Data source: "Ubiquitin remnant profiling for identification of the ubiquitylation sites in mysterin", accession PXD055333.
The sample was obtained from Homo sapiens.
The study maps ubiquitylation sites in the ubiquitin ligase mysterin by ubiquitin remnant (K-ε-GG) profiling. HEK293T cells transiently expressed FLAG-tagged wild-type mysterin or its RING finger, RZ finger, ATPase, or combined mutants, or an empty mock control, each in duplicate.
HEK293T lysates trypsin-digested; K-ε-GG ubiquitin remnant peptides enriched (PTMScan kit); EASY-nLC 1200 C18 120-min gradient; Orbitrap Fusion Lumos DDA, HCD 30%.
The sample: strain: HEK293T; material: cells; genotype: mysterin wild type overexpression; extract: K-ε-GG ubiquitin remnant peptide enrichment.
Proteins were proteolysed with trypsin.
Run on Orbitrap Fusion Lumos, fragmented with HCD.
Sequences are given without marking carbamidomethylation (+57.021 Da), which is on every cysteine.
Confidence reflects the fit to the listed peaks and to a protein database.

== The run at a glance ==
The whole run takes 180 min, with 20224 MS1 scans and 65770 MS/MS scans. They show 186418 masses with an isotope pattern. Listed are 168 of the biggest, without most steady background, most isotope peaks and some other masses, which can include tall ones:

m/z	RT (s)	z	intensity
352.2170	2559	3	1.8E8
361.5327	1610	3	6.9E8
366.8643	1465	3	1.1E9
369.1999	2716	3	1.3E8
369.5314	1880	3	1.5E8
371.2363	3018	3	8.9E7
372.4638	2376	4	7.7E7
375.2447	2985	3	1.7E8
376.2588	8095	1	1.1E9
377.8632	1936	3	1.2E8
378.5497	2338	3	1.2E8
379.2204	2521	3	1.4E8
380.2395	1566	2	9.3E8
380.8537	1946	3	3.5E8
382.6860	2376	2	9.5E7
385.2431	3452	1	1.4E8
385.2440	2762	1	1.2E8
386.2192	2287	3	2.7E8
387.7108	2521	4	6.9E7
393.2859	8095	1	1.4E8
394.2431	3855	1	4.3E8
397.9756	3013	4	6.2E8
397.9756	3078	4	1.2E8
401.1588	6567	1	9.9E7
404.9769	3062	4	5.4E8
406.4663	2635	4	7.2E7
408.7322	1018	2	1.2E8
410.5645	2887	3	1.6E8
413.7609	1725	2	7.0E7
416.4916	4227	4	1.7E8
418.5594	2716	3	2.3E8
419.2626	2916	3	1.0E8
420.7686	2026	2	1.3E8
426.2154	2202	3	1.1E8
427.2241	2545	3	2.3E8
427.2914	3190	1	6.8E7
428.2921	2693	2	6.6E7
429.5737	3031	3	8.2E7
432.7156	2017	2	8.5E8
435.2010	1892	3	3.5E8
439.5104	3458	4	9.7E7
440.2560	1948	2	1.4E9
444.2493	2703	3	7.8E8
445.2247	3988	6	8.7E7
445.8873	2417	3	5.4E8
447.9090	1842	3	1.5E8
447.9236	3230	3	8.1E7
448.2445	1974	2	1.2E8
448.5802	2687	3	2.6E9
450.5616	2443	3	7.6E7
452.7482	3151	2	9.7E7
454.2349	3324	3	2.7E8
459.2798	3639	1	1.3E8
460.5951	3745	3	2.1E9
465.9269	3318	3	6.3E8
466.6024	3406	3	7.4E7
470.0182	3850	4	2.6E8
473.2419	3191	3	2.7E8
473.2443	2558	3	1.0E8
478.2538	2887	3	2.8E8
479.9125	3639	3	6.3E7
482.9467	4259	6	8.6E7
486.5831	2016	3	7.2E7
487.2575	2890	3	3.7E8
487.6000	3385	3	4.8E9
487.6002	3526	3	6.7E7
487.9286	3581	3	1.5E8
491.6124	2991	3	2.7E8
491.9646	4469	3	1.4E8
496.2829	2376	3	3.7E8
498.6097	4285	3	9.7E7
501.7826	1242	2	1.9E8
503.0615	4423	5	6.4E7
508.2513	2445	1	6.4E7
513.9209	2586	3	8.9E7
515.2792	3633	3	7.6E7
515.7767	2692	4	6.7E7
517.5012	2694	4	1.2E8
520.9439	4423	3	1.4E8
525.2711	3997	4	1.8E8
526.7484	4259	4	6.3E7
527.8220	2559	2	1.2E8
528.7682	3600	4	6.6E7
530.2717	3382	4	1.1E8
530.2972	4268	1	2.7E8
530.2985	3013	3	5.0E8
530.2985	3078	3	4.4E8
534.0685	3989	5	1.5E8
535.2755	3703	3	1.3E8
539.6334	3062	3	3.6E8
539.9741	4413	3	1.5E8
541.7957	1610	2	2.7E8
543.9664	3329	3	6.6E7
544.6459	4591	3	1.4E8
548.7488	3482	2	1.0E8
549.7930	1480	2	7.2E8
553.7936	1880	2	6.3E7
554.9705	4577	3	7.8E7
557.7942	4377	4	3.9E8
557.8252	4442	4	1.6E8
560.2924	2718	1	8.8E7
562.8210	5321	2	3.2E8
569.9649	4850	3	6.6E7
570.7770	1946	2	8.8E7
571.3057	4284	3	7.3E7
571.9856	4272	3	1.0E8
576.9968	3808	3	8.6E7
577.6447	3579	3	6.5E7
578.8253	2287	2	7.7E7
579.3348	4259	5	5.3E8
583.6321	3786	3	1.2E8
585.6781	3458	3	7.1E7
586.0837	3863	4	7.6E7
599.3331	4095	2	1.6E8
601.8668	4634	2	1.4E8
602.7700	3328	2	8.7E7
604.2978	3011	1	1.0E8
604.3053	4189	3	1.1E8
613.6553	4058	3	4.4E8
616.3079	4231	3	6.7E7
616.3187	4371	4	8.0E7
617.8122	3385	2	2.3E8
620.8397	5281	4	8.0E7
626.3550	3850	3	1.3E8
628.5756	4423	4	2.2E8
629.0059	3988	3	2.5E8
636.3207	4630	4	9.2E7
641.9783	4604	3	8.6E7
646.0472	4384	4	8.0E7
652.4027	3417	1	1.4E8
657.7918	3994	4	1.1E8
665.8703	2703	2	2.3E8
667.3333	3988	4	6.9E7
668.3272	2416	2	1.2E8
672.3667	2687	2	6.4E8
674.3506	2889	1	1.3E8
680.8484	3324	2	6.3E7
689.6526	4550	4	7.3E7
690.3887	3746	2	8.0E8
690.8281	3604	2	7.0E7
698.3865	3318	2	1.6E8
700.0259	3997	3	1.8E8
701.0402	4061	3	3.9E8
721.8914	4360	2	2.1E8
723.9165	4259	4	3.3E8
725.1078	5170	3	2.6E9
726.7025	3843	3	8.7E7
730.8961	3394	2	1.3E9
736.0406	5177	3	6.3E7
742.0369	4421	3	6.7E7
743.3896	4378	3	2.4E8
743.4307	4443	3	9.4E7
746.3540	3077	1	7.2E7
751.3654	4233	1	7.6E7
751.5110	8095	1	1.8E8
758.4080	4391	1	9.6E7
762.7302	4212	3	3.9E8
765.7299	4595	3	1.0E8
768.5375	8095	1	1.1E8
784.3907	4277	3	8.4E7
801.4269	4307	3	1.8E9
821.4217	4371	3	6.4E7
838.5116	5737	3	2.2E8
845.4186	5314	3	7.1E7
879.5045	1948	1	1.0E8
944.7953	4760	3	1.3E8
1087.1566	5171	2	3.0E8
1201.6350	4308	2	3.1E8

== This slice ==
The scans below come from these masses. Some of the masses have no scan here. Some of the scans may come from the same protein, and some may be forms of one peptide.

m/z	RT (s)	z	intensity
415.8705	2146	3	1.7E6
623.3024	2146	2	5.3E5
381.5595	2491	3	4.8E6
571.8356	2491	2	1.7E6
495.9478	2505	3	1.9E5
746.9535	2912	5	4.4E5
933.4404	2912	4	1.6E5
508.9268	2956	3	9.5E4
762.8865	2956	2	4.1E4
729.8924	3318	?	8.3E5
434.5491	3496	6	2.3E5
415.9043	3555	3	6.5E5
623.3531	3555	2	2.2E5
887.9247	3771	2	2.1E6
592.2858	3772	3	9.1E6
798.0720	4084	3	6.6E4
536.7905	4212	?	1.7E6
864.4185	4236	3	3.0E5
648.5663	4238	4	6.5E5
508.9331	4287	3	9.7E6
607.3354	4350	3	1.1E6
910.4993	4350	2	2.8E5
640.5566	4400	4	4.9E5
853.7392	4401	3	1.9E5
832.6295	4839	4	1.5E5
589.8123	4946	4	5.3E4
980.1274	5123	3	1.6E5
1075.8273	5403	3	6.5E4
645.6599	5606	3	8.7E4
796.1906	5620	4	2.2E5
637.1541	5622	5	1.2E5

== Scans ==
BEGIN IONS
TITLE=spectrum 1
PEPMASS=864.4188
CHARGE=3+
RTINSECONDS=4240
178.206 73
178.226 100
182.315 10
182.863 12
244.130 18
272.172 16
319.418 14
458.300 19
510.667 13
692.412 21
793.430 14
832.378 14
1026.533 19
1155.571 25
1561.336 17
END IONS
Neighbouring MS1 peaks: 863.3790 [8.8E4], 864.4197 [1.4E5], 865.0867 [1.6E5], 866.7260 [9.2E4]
Annotated peaks:
y4	458.300
y6	692.412
y9	1026.533
y10	1155.571
ID: IDDFK(+114.04)AEDFQIEGYNPHPTIK
Match probability: 60%
Other contenders: none in contention
Source protein: Thymidylate synthase (TYMS, P04818), if the peptide is right

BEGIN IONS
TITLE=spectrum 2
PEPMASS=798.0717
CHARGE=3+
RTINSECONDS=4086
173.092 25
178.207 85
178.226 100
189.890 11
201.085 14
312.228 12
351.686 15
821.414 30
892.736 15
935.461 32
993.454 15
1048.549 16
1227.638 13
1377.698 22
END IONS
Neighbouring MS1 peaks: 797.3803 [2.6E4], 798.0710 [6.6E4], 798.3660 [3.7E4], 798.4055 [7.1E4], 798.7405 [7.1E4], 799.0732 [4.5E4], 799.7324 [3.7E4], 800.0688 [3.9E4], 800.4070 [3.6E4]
Annotated peaks:
y7	821.414
y8	935.461
y9	1048.549
y11	1377.698
b2	201.085
a2	173.092
ID: AESDGSLLLESK(+114.04)INPNTAYQK
Match probability: 90%
Other contenders: none in contention
Source protein: Serine/threonine-protein phosphatase 4 regulatory subunit 3A (PPP4R3A, Q6IN85) (or a close relative)

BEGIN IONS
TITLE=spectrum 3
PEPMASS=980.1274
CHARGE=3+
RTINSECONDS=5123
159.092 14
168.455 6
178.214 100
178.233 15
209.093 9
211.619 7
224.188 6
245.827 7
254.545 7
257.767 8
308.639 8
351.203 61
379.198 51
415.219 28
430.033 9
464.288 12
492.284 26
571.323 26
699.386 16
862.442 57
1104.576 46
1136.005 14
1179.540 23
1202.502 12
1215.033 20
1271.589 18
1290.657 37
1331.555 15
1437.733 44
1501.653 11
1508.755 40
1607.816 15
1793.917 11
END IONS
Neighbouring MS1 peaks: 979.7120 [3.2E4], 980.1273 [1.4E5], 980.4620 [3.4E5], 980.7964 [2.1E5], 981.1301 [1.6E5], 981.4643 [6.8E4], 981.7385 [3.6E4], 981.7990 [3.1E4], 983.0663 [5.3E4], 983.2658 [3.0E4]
Annotated peaks:
y4	415.219
y5	571.323
y6	699.386
y7	862.442
y8	1104.576
y9	1290.657
y10	1437.733
y11	1508.755
y12	1607.816
y14	1793.917
y18^2	1136.005
y19^2	1179.540
y20^2	1215.033
y21^2	1271.589
b12	1202.502
b13	1331.555
b15	1501.653
b2-H2O	209.093
b4-H2O	379.198
b5-H2O	492.284
W immonium	159.092
ID: EPGLLASCSDDGEVAFWK(+114.04)YQRPEGL
Match probability: 99%
Other contenders: none in contention
Source protein: Probable cytosolic iron-sulfur protein assembly protein CIAO1 (CIAO1, O76071)

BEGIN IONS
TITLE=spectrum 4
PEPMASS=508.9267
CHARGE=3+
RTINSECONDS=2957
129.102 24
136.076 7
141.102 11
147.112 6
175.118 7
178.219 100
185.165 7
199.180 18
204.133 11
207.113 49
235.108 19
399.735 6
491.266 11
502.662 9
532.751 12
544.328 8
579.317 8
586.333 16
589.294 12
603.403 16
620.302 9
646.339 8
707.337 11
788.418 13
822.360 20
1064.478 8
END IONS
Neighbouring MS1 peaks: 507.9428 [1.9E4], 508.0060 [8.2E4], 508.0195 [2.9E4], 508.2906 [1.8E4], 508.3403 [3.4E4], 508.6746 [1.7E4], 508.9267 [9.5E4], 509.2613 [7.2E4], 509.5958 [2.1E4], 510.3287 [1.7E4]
Annotated peaks:
y1	175.118
y4	491.266
y5	620.302
y6	707.337
y7	822.360
y8	1064.478
y8^2	532.751
y9^2	589.294
b2	235.108
a2	207.113
ID: SFLLK(+114.04)DSETSQR
Match probability: 99%
Other contenders: none in contention
Source protein: Serine hydroxymethyltransferase, mitochondrial (SHMT2, P34897)

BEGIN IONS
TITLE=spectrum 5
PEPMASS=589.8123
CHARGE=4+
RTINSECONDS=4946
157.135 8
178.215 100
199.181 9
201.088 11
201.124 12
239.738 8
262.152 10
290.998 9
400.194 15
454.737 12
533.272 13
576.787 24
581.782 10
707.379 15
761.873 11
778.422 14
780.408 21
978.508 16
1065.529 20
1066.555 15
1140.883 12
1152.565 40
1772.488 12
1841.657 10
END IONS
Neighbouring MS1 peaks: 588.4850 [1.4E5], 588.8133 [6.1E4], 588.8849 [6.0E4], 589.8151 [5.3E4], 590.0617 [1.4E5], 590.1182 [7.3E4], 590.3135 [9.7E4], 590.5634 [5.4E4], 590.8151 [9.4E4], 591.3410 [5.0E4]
Annotated peaks:
y2	262.152
y5	780.408
y8	1065.529
y8^2	533.272
y9	1152.565
y9^2	576.787
b3	400.194
b6	707.379
b7	778.422
b9	978.508
AE internal	201.088
LS internal	201.124
ID: ERNPPLAEALLSGDLEK(+114.04)FSR
Match probability: 90%
Other contenders: none in contention
Source protein: Protein DDI1 homolog 2 (DDI2, Q5TDH0)

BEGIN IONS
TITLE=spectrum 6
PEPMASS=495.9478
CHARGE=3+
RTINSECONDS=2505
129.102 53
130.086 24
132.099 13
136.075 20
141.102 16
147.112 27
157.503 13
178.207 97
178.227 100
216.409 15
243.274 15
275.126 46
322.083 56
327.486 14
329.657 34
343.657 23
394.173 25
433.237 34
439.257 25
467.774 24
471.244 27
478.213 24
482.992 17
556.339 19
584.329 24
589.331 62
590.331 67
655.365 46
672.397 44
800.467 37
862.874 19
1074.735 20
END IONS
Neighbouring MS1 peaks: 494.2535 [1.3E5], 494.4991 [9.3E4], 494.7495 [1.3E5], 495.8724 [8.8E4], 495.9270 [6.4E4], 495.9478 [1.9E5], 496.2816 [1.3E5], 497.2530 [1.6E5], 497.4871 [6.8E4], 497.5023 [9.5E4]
Annotated peaks:
y1	147.112
y4	433.237
y6	589.331
b4	471.244
b5	584.329
b6	655.365
y1-H2O	129.102
y1-NH3	130.086
ID: RWAGIAK(+114.04)GVGTQK
Match probability: 99%
Other contenders: none in contention
Source protein: Protein DDI1 homolog 2 (DDI2, Q5TDH0)

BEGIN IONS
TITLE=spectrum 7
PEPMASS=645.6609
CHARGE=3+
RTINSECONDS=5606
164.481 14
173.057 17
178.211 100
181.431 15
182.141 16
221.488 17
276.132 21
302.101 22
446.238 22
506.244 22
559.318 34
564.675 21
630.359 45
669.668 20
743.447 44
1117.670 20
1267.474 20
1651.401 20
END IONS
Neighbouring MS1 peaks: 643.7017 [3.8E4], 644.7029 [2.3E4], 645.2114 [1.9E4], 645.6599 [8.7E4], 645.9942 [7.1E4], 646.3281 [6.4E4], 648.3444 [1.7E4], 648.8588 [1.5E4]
Annotated peaks:
y4	446.238
y5	559.318
y6	630.359
y7	743.447
b2	173.057
b3	302.101
ID: DGEFQELMK(+114.04)LALNQGK
Match probability: 90%
Other contenders: none in contention
Source protein: Mediator of RNA polymerase II transcription subunit 4 (MED4, Q9NPJ6)

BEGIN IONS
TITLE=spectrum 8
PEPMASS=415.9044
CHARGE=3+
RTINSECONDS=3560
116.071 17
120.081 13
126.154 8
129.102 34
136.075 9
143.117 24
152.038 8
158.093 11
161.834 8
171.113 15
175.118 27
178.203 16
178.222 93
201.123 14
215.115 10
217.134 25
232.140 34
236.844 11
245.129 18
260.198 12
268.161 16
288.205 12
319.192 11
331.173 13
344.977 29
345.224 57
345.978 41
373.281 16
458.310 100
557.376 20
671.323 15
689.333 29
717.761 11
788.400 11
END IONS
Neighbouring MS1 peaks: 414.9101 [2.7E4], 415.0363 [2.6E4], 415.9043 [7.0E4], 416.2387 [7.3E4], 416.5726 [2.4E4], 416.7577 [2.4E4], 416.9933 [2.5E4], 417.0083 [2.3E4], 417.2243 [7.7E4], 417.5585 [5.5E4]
Annotated peaks:
y1	175.118
y2	232.140
y3	345.224
y4	458.310
y5	557.376
b5	689.333
b6	788.400
y1-NH3	158.093
y2-NH3	215.115
b5-H2O	671.323
ID: MK(+114.04)DSLVLLGR
Match probability: 99%
Other contenders: none in contention
Source protein: Probable cytosolic iron-sulfur protein assembly protein CIAO1 (CIAO1, O76071)

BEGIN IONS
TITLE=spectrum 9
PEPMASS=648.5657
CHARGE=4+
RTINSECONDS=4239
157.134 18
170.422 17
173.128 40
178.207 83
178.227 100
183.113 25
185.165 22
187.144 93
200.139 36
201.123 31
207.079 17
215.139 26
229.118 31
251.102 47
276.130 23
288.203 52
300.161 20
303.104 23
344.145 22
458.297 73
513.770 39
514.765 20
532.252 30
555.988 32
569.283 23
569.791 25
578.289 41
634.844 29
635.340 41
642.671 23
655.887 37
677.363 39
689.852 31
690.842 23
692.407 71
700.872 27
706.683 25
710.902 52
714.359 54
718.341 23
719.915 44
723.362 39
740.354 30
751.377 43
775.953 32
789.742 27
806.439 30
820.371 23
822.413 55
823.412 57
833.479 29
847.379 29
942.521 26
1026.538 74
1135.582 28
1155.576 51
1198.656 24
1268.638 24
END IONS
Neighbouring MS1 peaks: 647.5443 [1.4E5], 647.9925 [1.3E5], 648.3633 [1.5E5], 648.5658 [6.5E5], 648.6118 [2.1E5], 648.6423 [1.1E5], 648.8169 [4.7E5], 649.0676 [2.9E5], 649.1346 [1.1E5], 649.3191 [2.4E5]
Annotated peaks:
y4	458.297
y6	692.407
y9	1026.538
y9^2	513.770
y10	1155.576
y10^2	578.289
y11^2	634.844
b2	229.118
b3	344.145
y10-H2O^2	569.283
y12-H2O^2	689.852
a2	201.123
y11^2 iso1	635.340
ID: IDDFK(+114.04)AEDFQIEGYNPHPTIK
Match probability: 90%
Other contenders: none in contention
Source protein: Thymidylate synthase (TYMS, P04818)

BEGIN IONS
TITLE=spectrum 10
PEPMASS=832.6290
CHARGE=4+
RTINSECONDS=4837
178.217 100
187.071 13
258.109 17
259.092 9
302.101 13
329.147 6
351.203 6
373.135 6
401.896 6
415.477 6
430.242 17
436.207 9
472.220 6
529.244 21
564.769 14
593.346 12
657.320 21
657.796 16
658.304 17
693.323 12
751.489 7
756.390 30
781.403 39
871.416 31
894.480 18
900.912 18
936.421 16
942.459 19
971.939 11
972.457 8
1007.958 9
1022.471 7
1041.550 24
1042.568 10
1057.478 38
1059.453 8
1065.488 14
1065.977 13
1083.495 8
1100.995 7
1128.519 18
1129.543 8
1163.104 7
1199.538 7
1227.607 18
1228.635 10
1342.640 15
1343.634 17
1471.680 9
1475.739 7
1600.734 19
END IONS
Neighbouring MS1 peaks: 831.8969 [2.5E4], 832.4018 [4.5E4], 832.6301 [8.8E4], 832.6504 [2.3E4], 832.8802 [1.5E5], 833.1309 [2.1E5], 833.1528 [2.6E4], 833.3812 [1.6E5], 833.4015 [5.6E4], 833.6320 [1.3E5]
Annotated peaks:
y3	351.203
y4	593.346
y6	781.403
y7	894.480
y8	1041.550
y10	1227.607
y11	1342.640
y12	1471.680
y13	1600.734
y15^2	900.912
y16^2	936.421
y17^2	971.939
b5	657.320
b6	756.390
b7	871.416
b7^2	436.207
b8	942.459
b9	1057.478
b9^2	529.244
b10	1128.519
b10^2	564.769
b11	1199.538
b12^2	657.796
b13^2	693.323
DA internal	187.071
ADA internal	258.109
EE internal	259.092
DAD internal	302.101
ADAA internal	329.147
DADA internal	373.135
y11 iso1	1343.634
ID: LREEEVDADAADAAAAEEEDGEFLGMK(+114.04)GFK
Match probability: 99%
Other contenders: none in contention
Source protein: Protein YIPF3 (YIPF3, Q9GZM5)

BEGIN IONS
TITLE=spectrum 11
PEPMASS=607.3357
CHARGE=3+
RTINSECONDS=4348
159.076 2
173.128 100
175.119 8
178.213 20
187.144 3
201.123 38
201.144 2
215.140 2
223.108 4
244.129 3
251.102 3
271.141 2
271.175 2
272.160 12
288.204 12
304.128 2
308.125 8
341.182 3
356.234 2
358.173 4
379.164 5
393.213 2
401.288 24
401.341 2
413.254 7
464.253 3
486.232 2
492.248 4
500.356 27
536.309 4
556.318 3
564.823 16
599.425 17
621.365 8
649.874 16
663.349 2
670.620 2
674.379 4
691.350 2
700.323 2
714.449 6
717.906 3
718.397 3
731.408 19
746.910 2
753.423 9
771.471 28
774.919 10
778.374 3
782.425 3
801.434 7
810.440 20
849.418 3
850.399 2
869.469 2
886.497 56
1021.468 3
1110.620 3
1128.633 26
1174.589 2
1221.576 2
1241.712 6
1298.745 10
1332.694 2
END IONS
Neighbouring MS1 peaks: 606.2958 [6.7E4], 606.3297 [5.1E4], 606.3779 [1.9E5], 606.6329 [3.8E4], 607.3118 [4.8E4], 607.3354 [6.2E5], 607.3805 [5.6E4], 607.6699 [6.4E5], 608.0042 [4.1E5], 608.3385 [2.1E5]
Annotated peaks:
y1	175.119
y2	288.204
y3	401.288
y3^2	201.144
y4	500.356
y5	599.425
y6	714.449
y7	771.471
y8	886.497
y9	1128.633
y9^2	564.823
y10	1241.712
y10^2	621.365
y11	1298.745
y11^2	649.874
y12^2	731.408
y13^2	774.919
y14^2	810.440
b2	201.123
b3	272.160
b11	1221.576
y2-NH3	271.175
y8-NH3	869.469
y9-H2O	1110.620
y14-H2O^2	801.434
b4-H2O	341.182
a2	173.128
AS internal	159.076
SY-CO internal	223.108
SY internal	251.102
SYG internal	308.125
K(+114.04)D internal	358.173
ASYG internal	379.164
GLK(+114.04) internal	413.254
ID: SLASYGLK(+114.04)DGDVVILR
Match probability: 99%
Other contenders: none in contention
Source protein: Protein DDI1 homolog 2 (DDI2, Q5TDH0)

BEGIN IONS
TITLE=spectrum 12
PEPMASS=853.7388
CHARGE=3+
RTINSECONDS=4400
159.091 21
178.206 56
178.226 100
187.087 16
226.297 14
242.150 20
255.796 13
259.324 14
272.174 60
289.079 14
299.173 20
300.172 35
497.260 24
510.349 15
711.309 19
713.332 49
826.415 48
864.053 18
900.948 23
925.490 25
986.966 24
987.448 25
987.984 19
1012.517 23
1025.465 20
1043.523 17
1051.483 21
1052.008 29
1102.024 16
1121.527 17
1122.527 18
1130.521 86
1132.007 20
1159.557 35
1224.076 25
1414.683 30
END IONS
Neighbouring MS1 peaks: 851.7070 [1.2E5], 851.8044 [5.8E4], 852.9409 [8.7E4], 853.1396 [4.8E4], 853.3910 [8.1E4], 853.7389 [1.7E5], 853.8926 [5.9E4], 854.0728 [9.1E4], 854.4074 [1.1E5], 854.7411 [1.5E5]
Annotated peaks:
y4	497.260
y6	713.332
y7	826.415
y8	925.490
y9	1012.517
y11	1414.683
y14^2	900.948
y16^2	986.966
y17^2	1051.483
y18^2	1102.024
y19^2	1130.521
b2	300.172
y19-H2O^2	1121.527
a2	272.174
W immonium	159.091
ID: IWGTEGDSWICK(+114.04)SVLSEGHQR
Match probability: 99%
Other contenders: none in contention
Source protein: Probable cytosolic iron-sulfur protein assembly protein CIAO1 (CIAO1, O76071)

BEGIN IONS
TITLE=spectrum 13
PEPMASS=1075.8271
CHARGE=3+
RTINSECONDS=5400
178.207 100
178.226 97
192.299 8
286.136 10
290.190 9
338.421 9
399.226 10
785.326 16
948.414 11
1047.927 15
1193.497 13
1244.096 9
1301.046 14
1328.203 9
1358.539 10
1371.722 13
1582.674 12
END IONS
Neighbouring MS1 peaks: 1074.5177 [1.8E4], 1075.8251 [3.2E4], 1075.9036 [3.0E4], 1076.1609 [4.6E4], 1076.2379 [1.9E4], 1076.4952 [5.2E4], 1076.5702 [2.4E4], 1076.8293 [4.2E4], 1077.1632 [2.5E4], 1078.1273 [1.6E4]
Annotated peaks:
y6	785.326
y11	1582.674
y16^2	1047.927
y19^2	1193.497
y21^2	1301.046
b3	286.136
b4	399.226
ID: LGDLLISQFSGPSAEQMCK(+114.04)TYSEFCSR
Match probability: 90%
Other contenders: none in contention
Source protein: Rho guanine nucleotide exchange factor 2 (ARHGEF2, Q92974)

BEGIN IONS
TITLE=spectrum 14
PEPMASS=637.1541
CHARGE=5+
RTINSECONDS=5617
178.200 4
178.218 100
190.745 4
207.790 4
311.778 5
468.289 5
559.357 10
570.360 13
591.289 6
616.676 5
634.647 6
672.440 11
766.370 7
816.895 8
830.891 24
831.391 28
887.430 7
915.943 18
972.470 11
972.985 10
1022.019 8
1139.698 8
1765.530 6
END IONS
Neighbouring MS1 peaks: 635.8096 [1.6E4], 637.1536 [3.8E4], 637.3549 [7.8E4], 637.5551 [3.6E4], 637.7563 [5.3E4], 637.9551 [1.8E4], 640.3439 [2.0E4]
Annotated peaks:
y4	559.357
y5	672.440
y10^2	570.360
b5	591.289
b13^2	766.370
b14^2	830.891
b15^2	887.430
b16^2	915.943
b18^2	1022.019
b14^2 iso1	831.391
ID: RAFSEADMERPLQELGLVPSAVLIVAK(+114.04)K
Match probability: 90%
Other contenders: none in contention
Source protein: UBX domain-containing protein 1 (UBXN1, Q04323)

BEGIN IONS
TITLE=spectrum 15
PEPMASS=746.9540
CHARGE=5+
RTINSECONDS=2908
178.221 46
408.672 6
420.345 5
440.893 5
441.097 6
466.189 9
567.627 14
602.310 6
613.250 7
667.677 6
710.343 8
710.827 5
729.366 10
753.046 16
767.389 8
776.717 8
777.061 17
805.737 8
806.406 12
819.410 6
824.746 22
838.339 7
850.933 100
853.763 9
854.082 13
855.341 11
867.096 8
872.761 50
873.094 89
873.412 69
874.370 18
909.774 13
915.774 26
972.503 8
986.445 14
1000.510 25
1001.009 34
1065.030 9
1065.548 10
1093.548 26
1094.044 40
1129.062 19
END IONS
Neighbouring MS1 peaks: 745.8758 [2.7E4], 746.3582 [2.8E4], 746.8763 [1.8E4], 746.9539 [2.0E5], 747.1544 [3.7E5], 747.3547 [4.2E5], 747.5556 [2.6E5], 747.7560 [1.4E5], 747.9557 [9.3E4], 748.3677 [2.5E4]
Annotated peaks:
y9^2	602.310
y11^2	710.343
y14^2	850.933
y14^3	567.627
y16^2	1000.510
y17^2	1065.030
y18^2	1093.548
y18^3	729.366
y19^2	1129.062
y19^3	753.046
y20^3	776.717
y21^3	805.737
y22^3	824.746
y23^3	853.763
y24^3	872.761
y25^3	915.774
b10	986.445
b6-H2O	613.250
b9-H2O	855.341
y24^3 iso1	873.094
y16^2 iso1	1001.009
y18^2 iso1	1094.044
ID: EPTSSEQGGLEGSGSAAGEGK(+114.04)PALSEEERQEQTKR
Match probability: 90%
Other contenders: none in contention
Source protein: UBX domain-containing protein 1 (UBXN1, Q04323)

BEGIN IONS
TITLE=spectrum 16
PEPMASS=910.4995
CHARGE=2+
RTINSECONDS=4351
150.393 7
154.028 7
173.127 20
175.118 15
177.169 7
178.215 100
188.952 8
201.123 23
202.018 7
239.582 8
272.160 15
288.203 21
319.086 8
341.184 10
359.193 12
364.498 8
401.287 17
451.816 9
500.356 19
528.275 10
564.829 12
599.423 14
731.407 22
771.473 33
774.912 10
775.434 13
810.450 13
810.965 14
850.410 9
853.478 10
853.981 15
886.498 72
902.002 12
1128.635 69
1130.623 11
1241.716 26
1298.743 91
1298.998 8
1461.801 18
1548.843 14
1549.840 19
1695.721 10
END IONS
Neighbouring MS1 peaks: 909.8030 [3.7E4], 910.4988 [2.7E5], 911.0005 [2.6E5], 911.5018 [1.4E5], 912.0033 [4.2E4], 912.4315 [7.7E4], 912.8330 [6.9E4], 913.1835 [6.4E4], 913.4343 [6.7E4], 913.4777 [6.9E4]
Same neutral mass as scan 11, in a different charge state and at about the same time. Shared peaks include that scan's y7, y8, y9, y9^2, y10, y11, y12^2 and y14^2.
Annotated peaks:
y1	175.118
y2	288.203
y3	401.287
y4	500.356
y5	599.423
y7	771.473
y8	886.498
y9	1128.635
y9^2	564.829
y10	1241.716
y11	1298.743
y12	1461.801
y12^2	731.407
y13	1548.843
y14^2	810.450
b2	201.123
b3	272.160
b4	359.193
b4-H2O	341.184
a2	173.127
GLK(+114.04)D internal	528.275
y13 iso1	1549.840
ID: SLASYGLK(+114.04)DGDVVILR
Match probability: 99%
Other contenders: none in contention
Source protein: Protein DDI1 homolog 2 (DDI2, Q5TDH0)

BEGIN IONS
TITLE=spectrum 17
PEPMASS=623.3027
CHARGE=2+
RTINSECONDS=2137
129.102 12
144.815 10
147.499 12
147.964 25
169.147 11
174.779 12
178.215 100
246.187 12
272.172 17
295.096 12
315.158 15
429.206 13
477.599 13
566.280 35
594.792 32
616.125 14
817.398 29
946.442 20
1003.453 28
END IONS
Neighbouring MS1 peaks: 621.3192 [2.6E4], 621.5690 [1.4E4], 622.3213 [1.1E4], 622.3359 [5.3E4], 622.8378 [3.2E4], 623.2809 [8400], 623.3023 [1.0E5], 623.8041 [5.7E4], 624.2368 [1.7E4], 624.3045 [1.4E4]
Annotated peaks:
y2	272.172
y7	817.398
y8	946.442
y9	1003.453
b3	429.206
ID: K(+114.04)GESGQSWPR
Match probability: 90%
Other contenders: none in contention
Source protein: Prostaglandin E synthase 3 (PTGES3, Q15185)

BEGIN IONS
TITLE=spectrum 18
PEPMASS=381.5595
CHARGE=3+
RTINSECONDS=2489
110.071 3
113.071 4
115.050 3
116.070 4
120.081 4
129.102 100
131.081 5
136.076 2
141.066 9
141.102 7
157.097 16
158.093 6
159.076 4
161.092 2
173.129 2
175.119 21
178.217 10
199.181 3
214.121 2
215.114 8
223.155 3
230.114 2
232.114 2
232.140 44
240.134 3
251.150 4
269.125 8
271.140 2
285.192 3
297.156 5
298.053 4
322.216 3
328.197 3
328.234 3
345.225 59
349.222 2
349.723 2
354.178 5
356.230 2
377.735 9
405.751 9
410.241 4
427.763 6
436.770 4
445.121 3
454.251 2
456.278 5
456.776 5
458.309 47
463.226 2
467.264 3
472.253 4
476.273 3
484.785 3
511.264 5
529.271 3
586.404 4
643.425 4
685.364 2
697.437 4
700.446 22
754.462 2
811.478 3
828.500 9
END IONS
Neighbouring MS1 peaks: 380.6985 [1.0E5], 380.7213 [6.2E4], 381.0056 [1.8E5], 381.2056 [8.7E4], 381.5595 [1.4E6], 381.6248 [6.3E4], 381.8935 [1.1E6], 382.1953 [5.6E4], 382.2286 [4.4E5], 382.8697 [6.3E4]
Annotated peaks:
y1	175.119
y2	232.140
y3	345.225
y4	458.309
y5	700.446
y6	828.500
b2	157.097
b3	214.121
b6	685.364
b9^2	484.785
y1-NH3	158.093
y2-NH3	215.114
y3-NH3	328.197
y6-NH3	811.478
b4-H2O	297.156
a2	129.102
GT-CO internal	131.081
GT-H2O internal	141.066
GT internal	159.076
TQ internal	230.114
K(+114.04)I-CO internal	328.234
K(+114.04)I internal	356.230
TQK(+114.04) internal	472.253
GTQK(+114.04) internal	529.271
ID: GVGTQK(+114.04)IIGR
Match probability: 99%
Other contenders: none in contention
Source protein: Protein DDI1 homolog 2 (DDI2, Q5TDH0)

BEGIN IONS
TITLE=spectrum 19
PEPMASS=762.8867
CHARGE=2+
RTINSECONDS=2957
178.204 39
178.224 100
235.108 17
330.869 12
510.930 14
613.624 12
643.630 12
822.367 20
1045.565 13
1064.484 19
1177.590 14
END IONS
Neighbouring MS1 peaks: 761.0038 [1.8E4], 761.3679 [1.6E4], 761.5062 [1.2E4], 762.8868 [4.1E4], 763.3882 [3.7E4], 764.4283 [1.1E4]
The same neutral mass as scan 4, in a different charge state and at about the same time. Recurring here: that scan's b2, y7 and y8.
Annotated peaks:
y7	822.367
y8	1064.484
y9	1177.590
b2	235.108
ID: SFLLK(+114.04)DSETSQR
Match probability: 90%
Other contenders: none in contention
Source protein: Serine hydroxymethyltransferase, mitochondrial (SHMT2, P34897)

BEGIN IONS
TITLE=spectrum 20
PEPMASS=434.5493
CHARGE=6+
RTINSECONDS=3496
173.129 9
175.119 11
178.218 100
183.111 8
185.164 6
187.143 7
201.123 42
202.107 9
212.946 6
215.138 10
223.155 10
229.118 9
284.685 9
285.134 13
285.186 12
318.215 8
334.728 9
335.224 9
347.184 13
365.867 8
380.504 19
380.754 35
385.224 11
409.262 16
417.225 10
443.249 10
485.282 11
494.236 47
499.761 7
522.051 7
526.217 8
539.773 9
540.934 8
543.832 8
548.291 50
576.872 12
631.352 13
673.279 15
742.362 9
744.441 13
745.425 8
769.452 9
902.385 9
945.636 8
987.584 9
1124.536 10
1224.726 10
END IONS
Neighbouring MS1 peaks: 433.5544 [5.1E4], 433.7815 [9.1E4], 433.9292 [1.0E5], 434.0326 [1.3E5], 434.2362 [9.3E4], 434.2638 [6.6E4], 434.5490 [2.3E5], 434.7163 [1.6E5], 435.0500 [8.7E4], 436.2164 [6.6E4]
Annotated peaks:
y1	175.119
y5	769.452
y5^2	385.224
y7^2	499.761
y8^2	548.291
y8^3	365.867
y11^2	742.362
y12^3	540.934
b4	494.236
y8-NH3^2	539.773
b3-H2O	347.184
a2	223.155
ID: HLNEIDLFHCIDPNDSK(+114.04)HKR
Match probability: 70%
Other contenders: HLNEIDLFHCIDPNDSKHK(+114.04)R (20%)
Source protein: Prostaglandin E synthase 3 (PTGES3, Q15185)

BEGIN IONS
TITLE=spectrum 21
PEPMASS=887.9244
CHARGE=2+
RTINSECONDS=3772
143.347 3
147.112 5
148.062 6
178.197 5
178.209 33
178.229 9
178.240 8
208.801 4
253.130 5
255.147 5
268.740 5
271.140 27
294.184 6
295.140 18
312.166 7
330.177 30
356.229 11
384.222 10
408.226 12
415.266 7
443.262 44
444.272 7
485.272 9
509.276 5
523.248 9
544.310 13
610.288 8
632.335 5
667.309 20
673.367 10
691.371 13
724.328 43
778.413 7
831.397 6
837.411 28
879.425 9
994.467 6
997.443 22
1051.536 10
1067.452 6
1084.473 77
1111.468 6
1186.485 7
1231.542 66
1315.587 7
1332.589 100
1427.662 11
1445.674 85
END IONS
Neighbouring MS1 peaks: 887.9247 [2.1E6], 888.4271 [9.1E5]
Annotated peaks:
y1	147.112
y2	294.184
y3	408.226
y4	523.248
y5	610.288
y6	667.309
y7	724.328
y8	837.411
y9	997.443
y10	1084.473
y11	1231.542
y12	1332.589
y13	1445.674
b2	330.177
b3	443.262
b4	544.310
b5	691.371
b6	778.413
b8	1051.536
y10-NH3	1067.452
y13-H2O	1427.662
b2-H2O	312.166
b5-H2O	673.367
a3	415.266
precursor-NH3^2	879.425
K(+114.04)L internal	356.229
ID: SK(+114.04)LTFSCLGGSDNFK
Match probability: 99%
Other contenders: none in contention
Source protein: Prostaglandin E synthase 3 (PTGES3, Q15185)

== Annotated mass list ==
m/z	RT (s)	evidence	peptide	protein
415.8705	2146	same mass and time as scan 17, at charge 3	K(+114.04)GESGQSWPR	PTGES3
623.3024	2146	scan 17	K(+114.04)GESGQSWPR	PTGES3
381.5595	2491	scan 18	GVGTQK(+114.04)IIGR	DDI2
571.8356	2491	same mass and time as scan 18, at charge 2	GVGTQK(+114.04)IIGR	DDI2
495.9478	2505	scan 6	RWAGIAK(+114.04)GVGTQK	DDI2
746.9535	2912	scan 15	EPTSSEQGGLEGSGSAAGEGK(+114.04)PALSEEERQEQTKR	UBXN1
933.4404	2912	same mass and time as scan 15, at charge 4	EPTSSEQGGLEGSGSAAGEGK(+114.04)PALSEEERQEQTKR	UBXN1
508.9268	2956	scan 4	SFLLK(+114.04)DSETSQR	SHMT2
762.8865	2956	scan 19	SFLLK(+114.04)DSETSQR	SHMT2
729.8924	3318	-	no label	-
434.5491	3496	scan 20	HLNEIDLFHCIDPNDSK(+114.04)HKR (site uncertain)	PTGES3
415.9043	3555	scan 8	MK(+114.04)DSLVLLGR	CIAO1
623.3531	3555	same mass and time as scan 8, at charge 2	MK(+114.04)DSLVLLGR	CIAO1
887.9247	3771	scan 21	SK(+114.04)LTFSCLGGSDNFK	PTGES3
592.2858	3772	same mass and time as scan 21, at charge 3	SK(+114.04)LTFSCLGGSDNFK	PTGES3
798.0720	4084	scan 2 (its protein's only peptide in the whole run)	AESDGSLLLESK(+114.04)INPNTAYQK	PPP4R3A (or a close relative) (rests on one peptide)
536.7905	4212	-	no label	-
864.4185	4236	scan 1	IDDFK(+114.04)AEDFQIEGYNPHPTIK (uncertain)	TYMS, if the peptide is right
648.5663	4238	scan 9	IDDFK(+114.04)AEDFQIEGYNPHPTIK	TYMS
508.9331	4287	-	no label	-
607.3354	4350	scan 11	SLASYGLK(+114.04)DGDVVILR	DDI2
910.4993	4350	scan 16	SLASYGLK(+114.04)DGDVVILR	DDI2
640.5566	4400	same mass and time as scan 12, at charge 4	IWGTEGDSWICK(+114.04)SVLSEGHQR	CIAO1
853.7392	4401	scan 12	IWGTEGDSWICK(+114.04)SVLSEGHQR	CIAO1
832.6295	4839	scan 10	LREEEVDADAADAAAAEEEDGEFLGMK(+114.04)GFK	YIPF3
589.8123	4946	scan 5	ERNPPLAEALLSGDLEK(+114.04)FSR	DDI2
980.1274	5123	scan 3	EPGLLASCSDDGEVAFWK(+114.04)YQRPEGL	CIAO1
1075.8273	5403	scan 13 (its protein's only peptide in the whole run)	LGDLLISQFSGPSAEQMCK(+114.04)TYSEFCSR	ARHGEF2 (rests on one peptide)
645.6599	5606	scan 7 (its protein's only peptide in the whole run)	DGEFQELMK(+114.04)LALNQGK	MED4 (rests on one peptide)
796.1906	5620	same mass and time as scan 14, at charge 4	RAFSEADMERPLQELGLVPSAVLIVAK(+114.04)K	UBXN1
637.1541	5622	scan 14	RAFSEADMERPLQELGLVPSAVLIVAK(+114.04)K	UBXN1

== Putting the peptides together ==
- Scans 3, 8 and 12: 3 peptides of Probable cytosolic iron-sulfur protein assembly protein CIAO1 (CIAO1, O76071). These scans cover residues 1-10, 42-62 and 315-339 of its 339 residues.
- Scans 5, 6, 11, 16 and 18: 4 peptides of Protein DDI1 homolog 2 (DDI2, Q5TDH0). These scans cover residues 60-75, 154-173 and 277-293 of its 399 residues.
- Scans 14 and 15: 2 peptides of UBX domain-containing protein 1 (UBXN1, Q04323). These scans cover residues 63-97 and 267-294 of its 297 residues.
- Scans 17, 20 and 21: 3 peptides of Prostaglandin E synthase 3 (PTGES3, Q15185). These scans cover residues 34-68 and 79-88 of its 160 residues.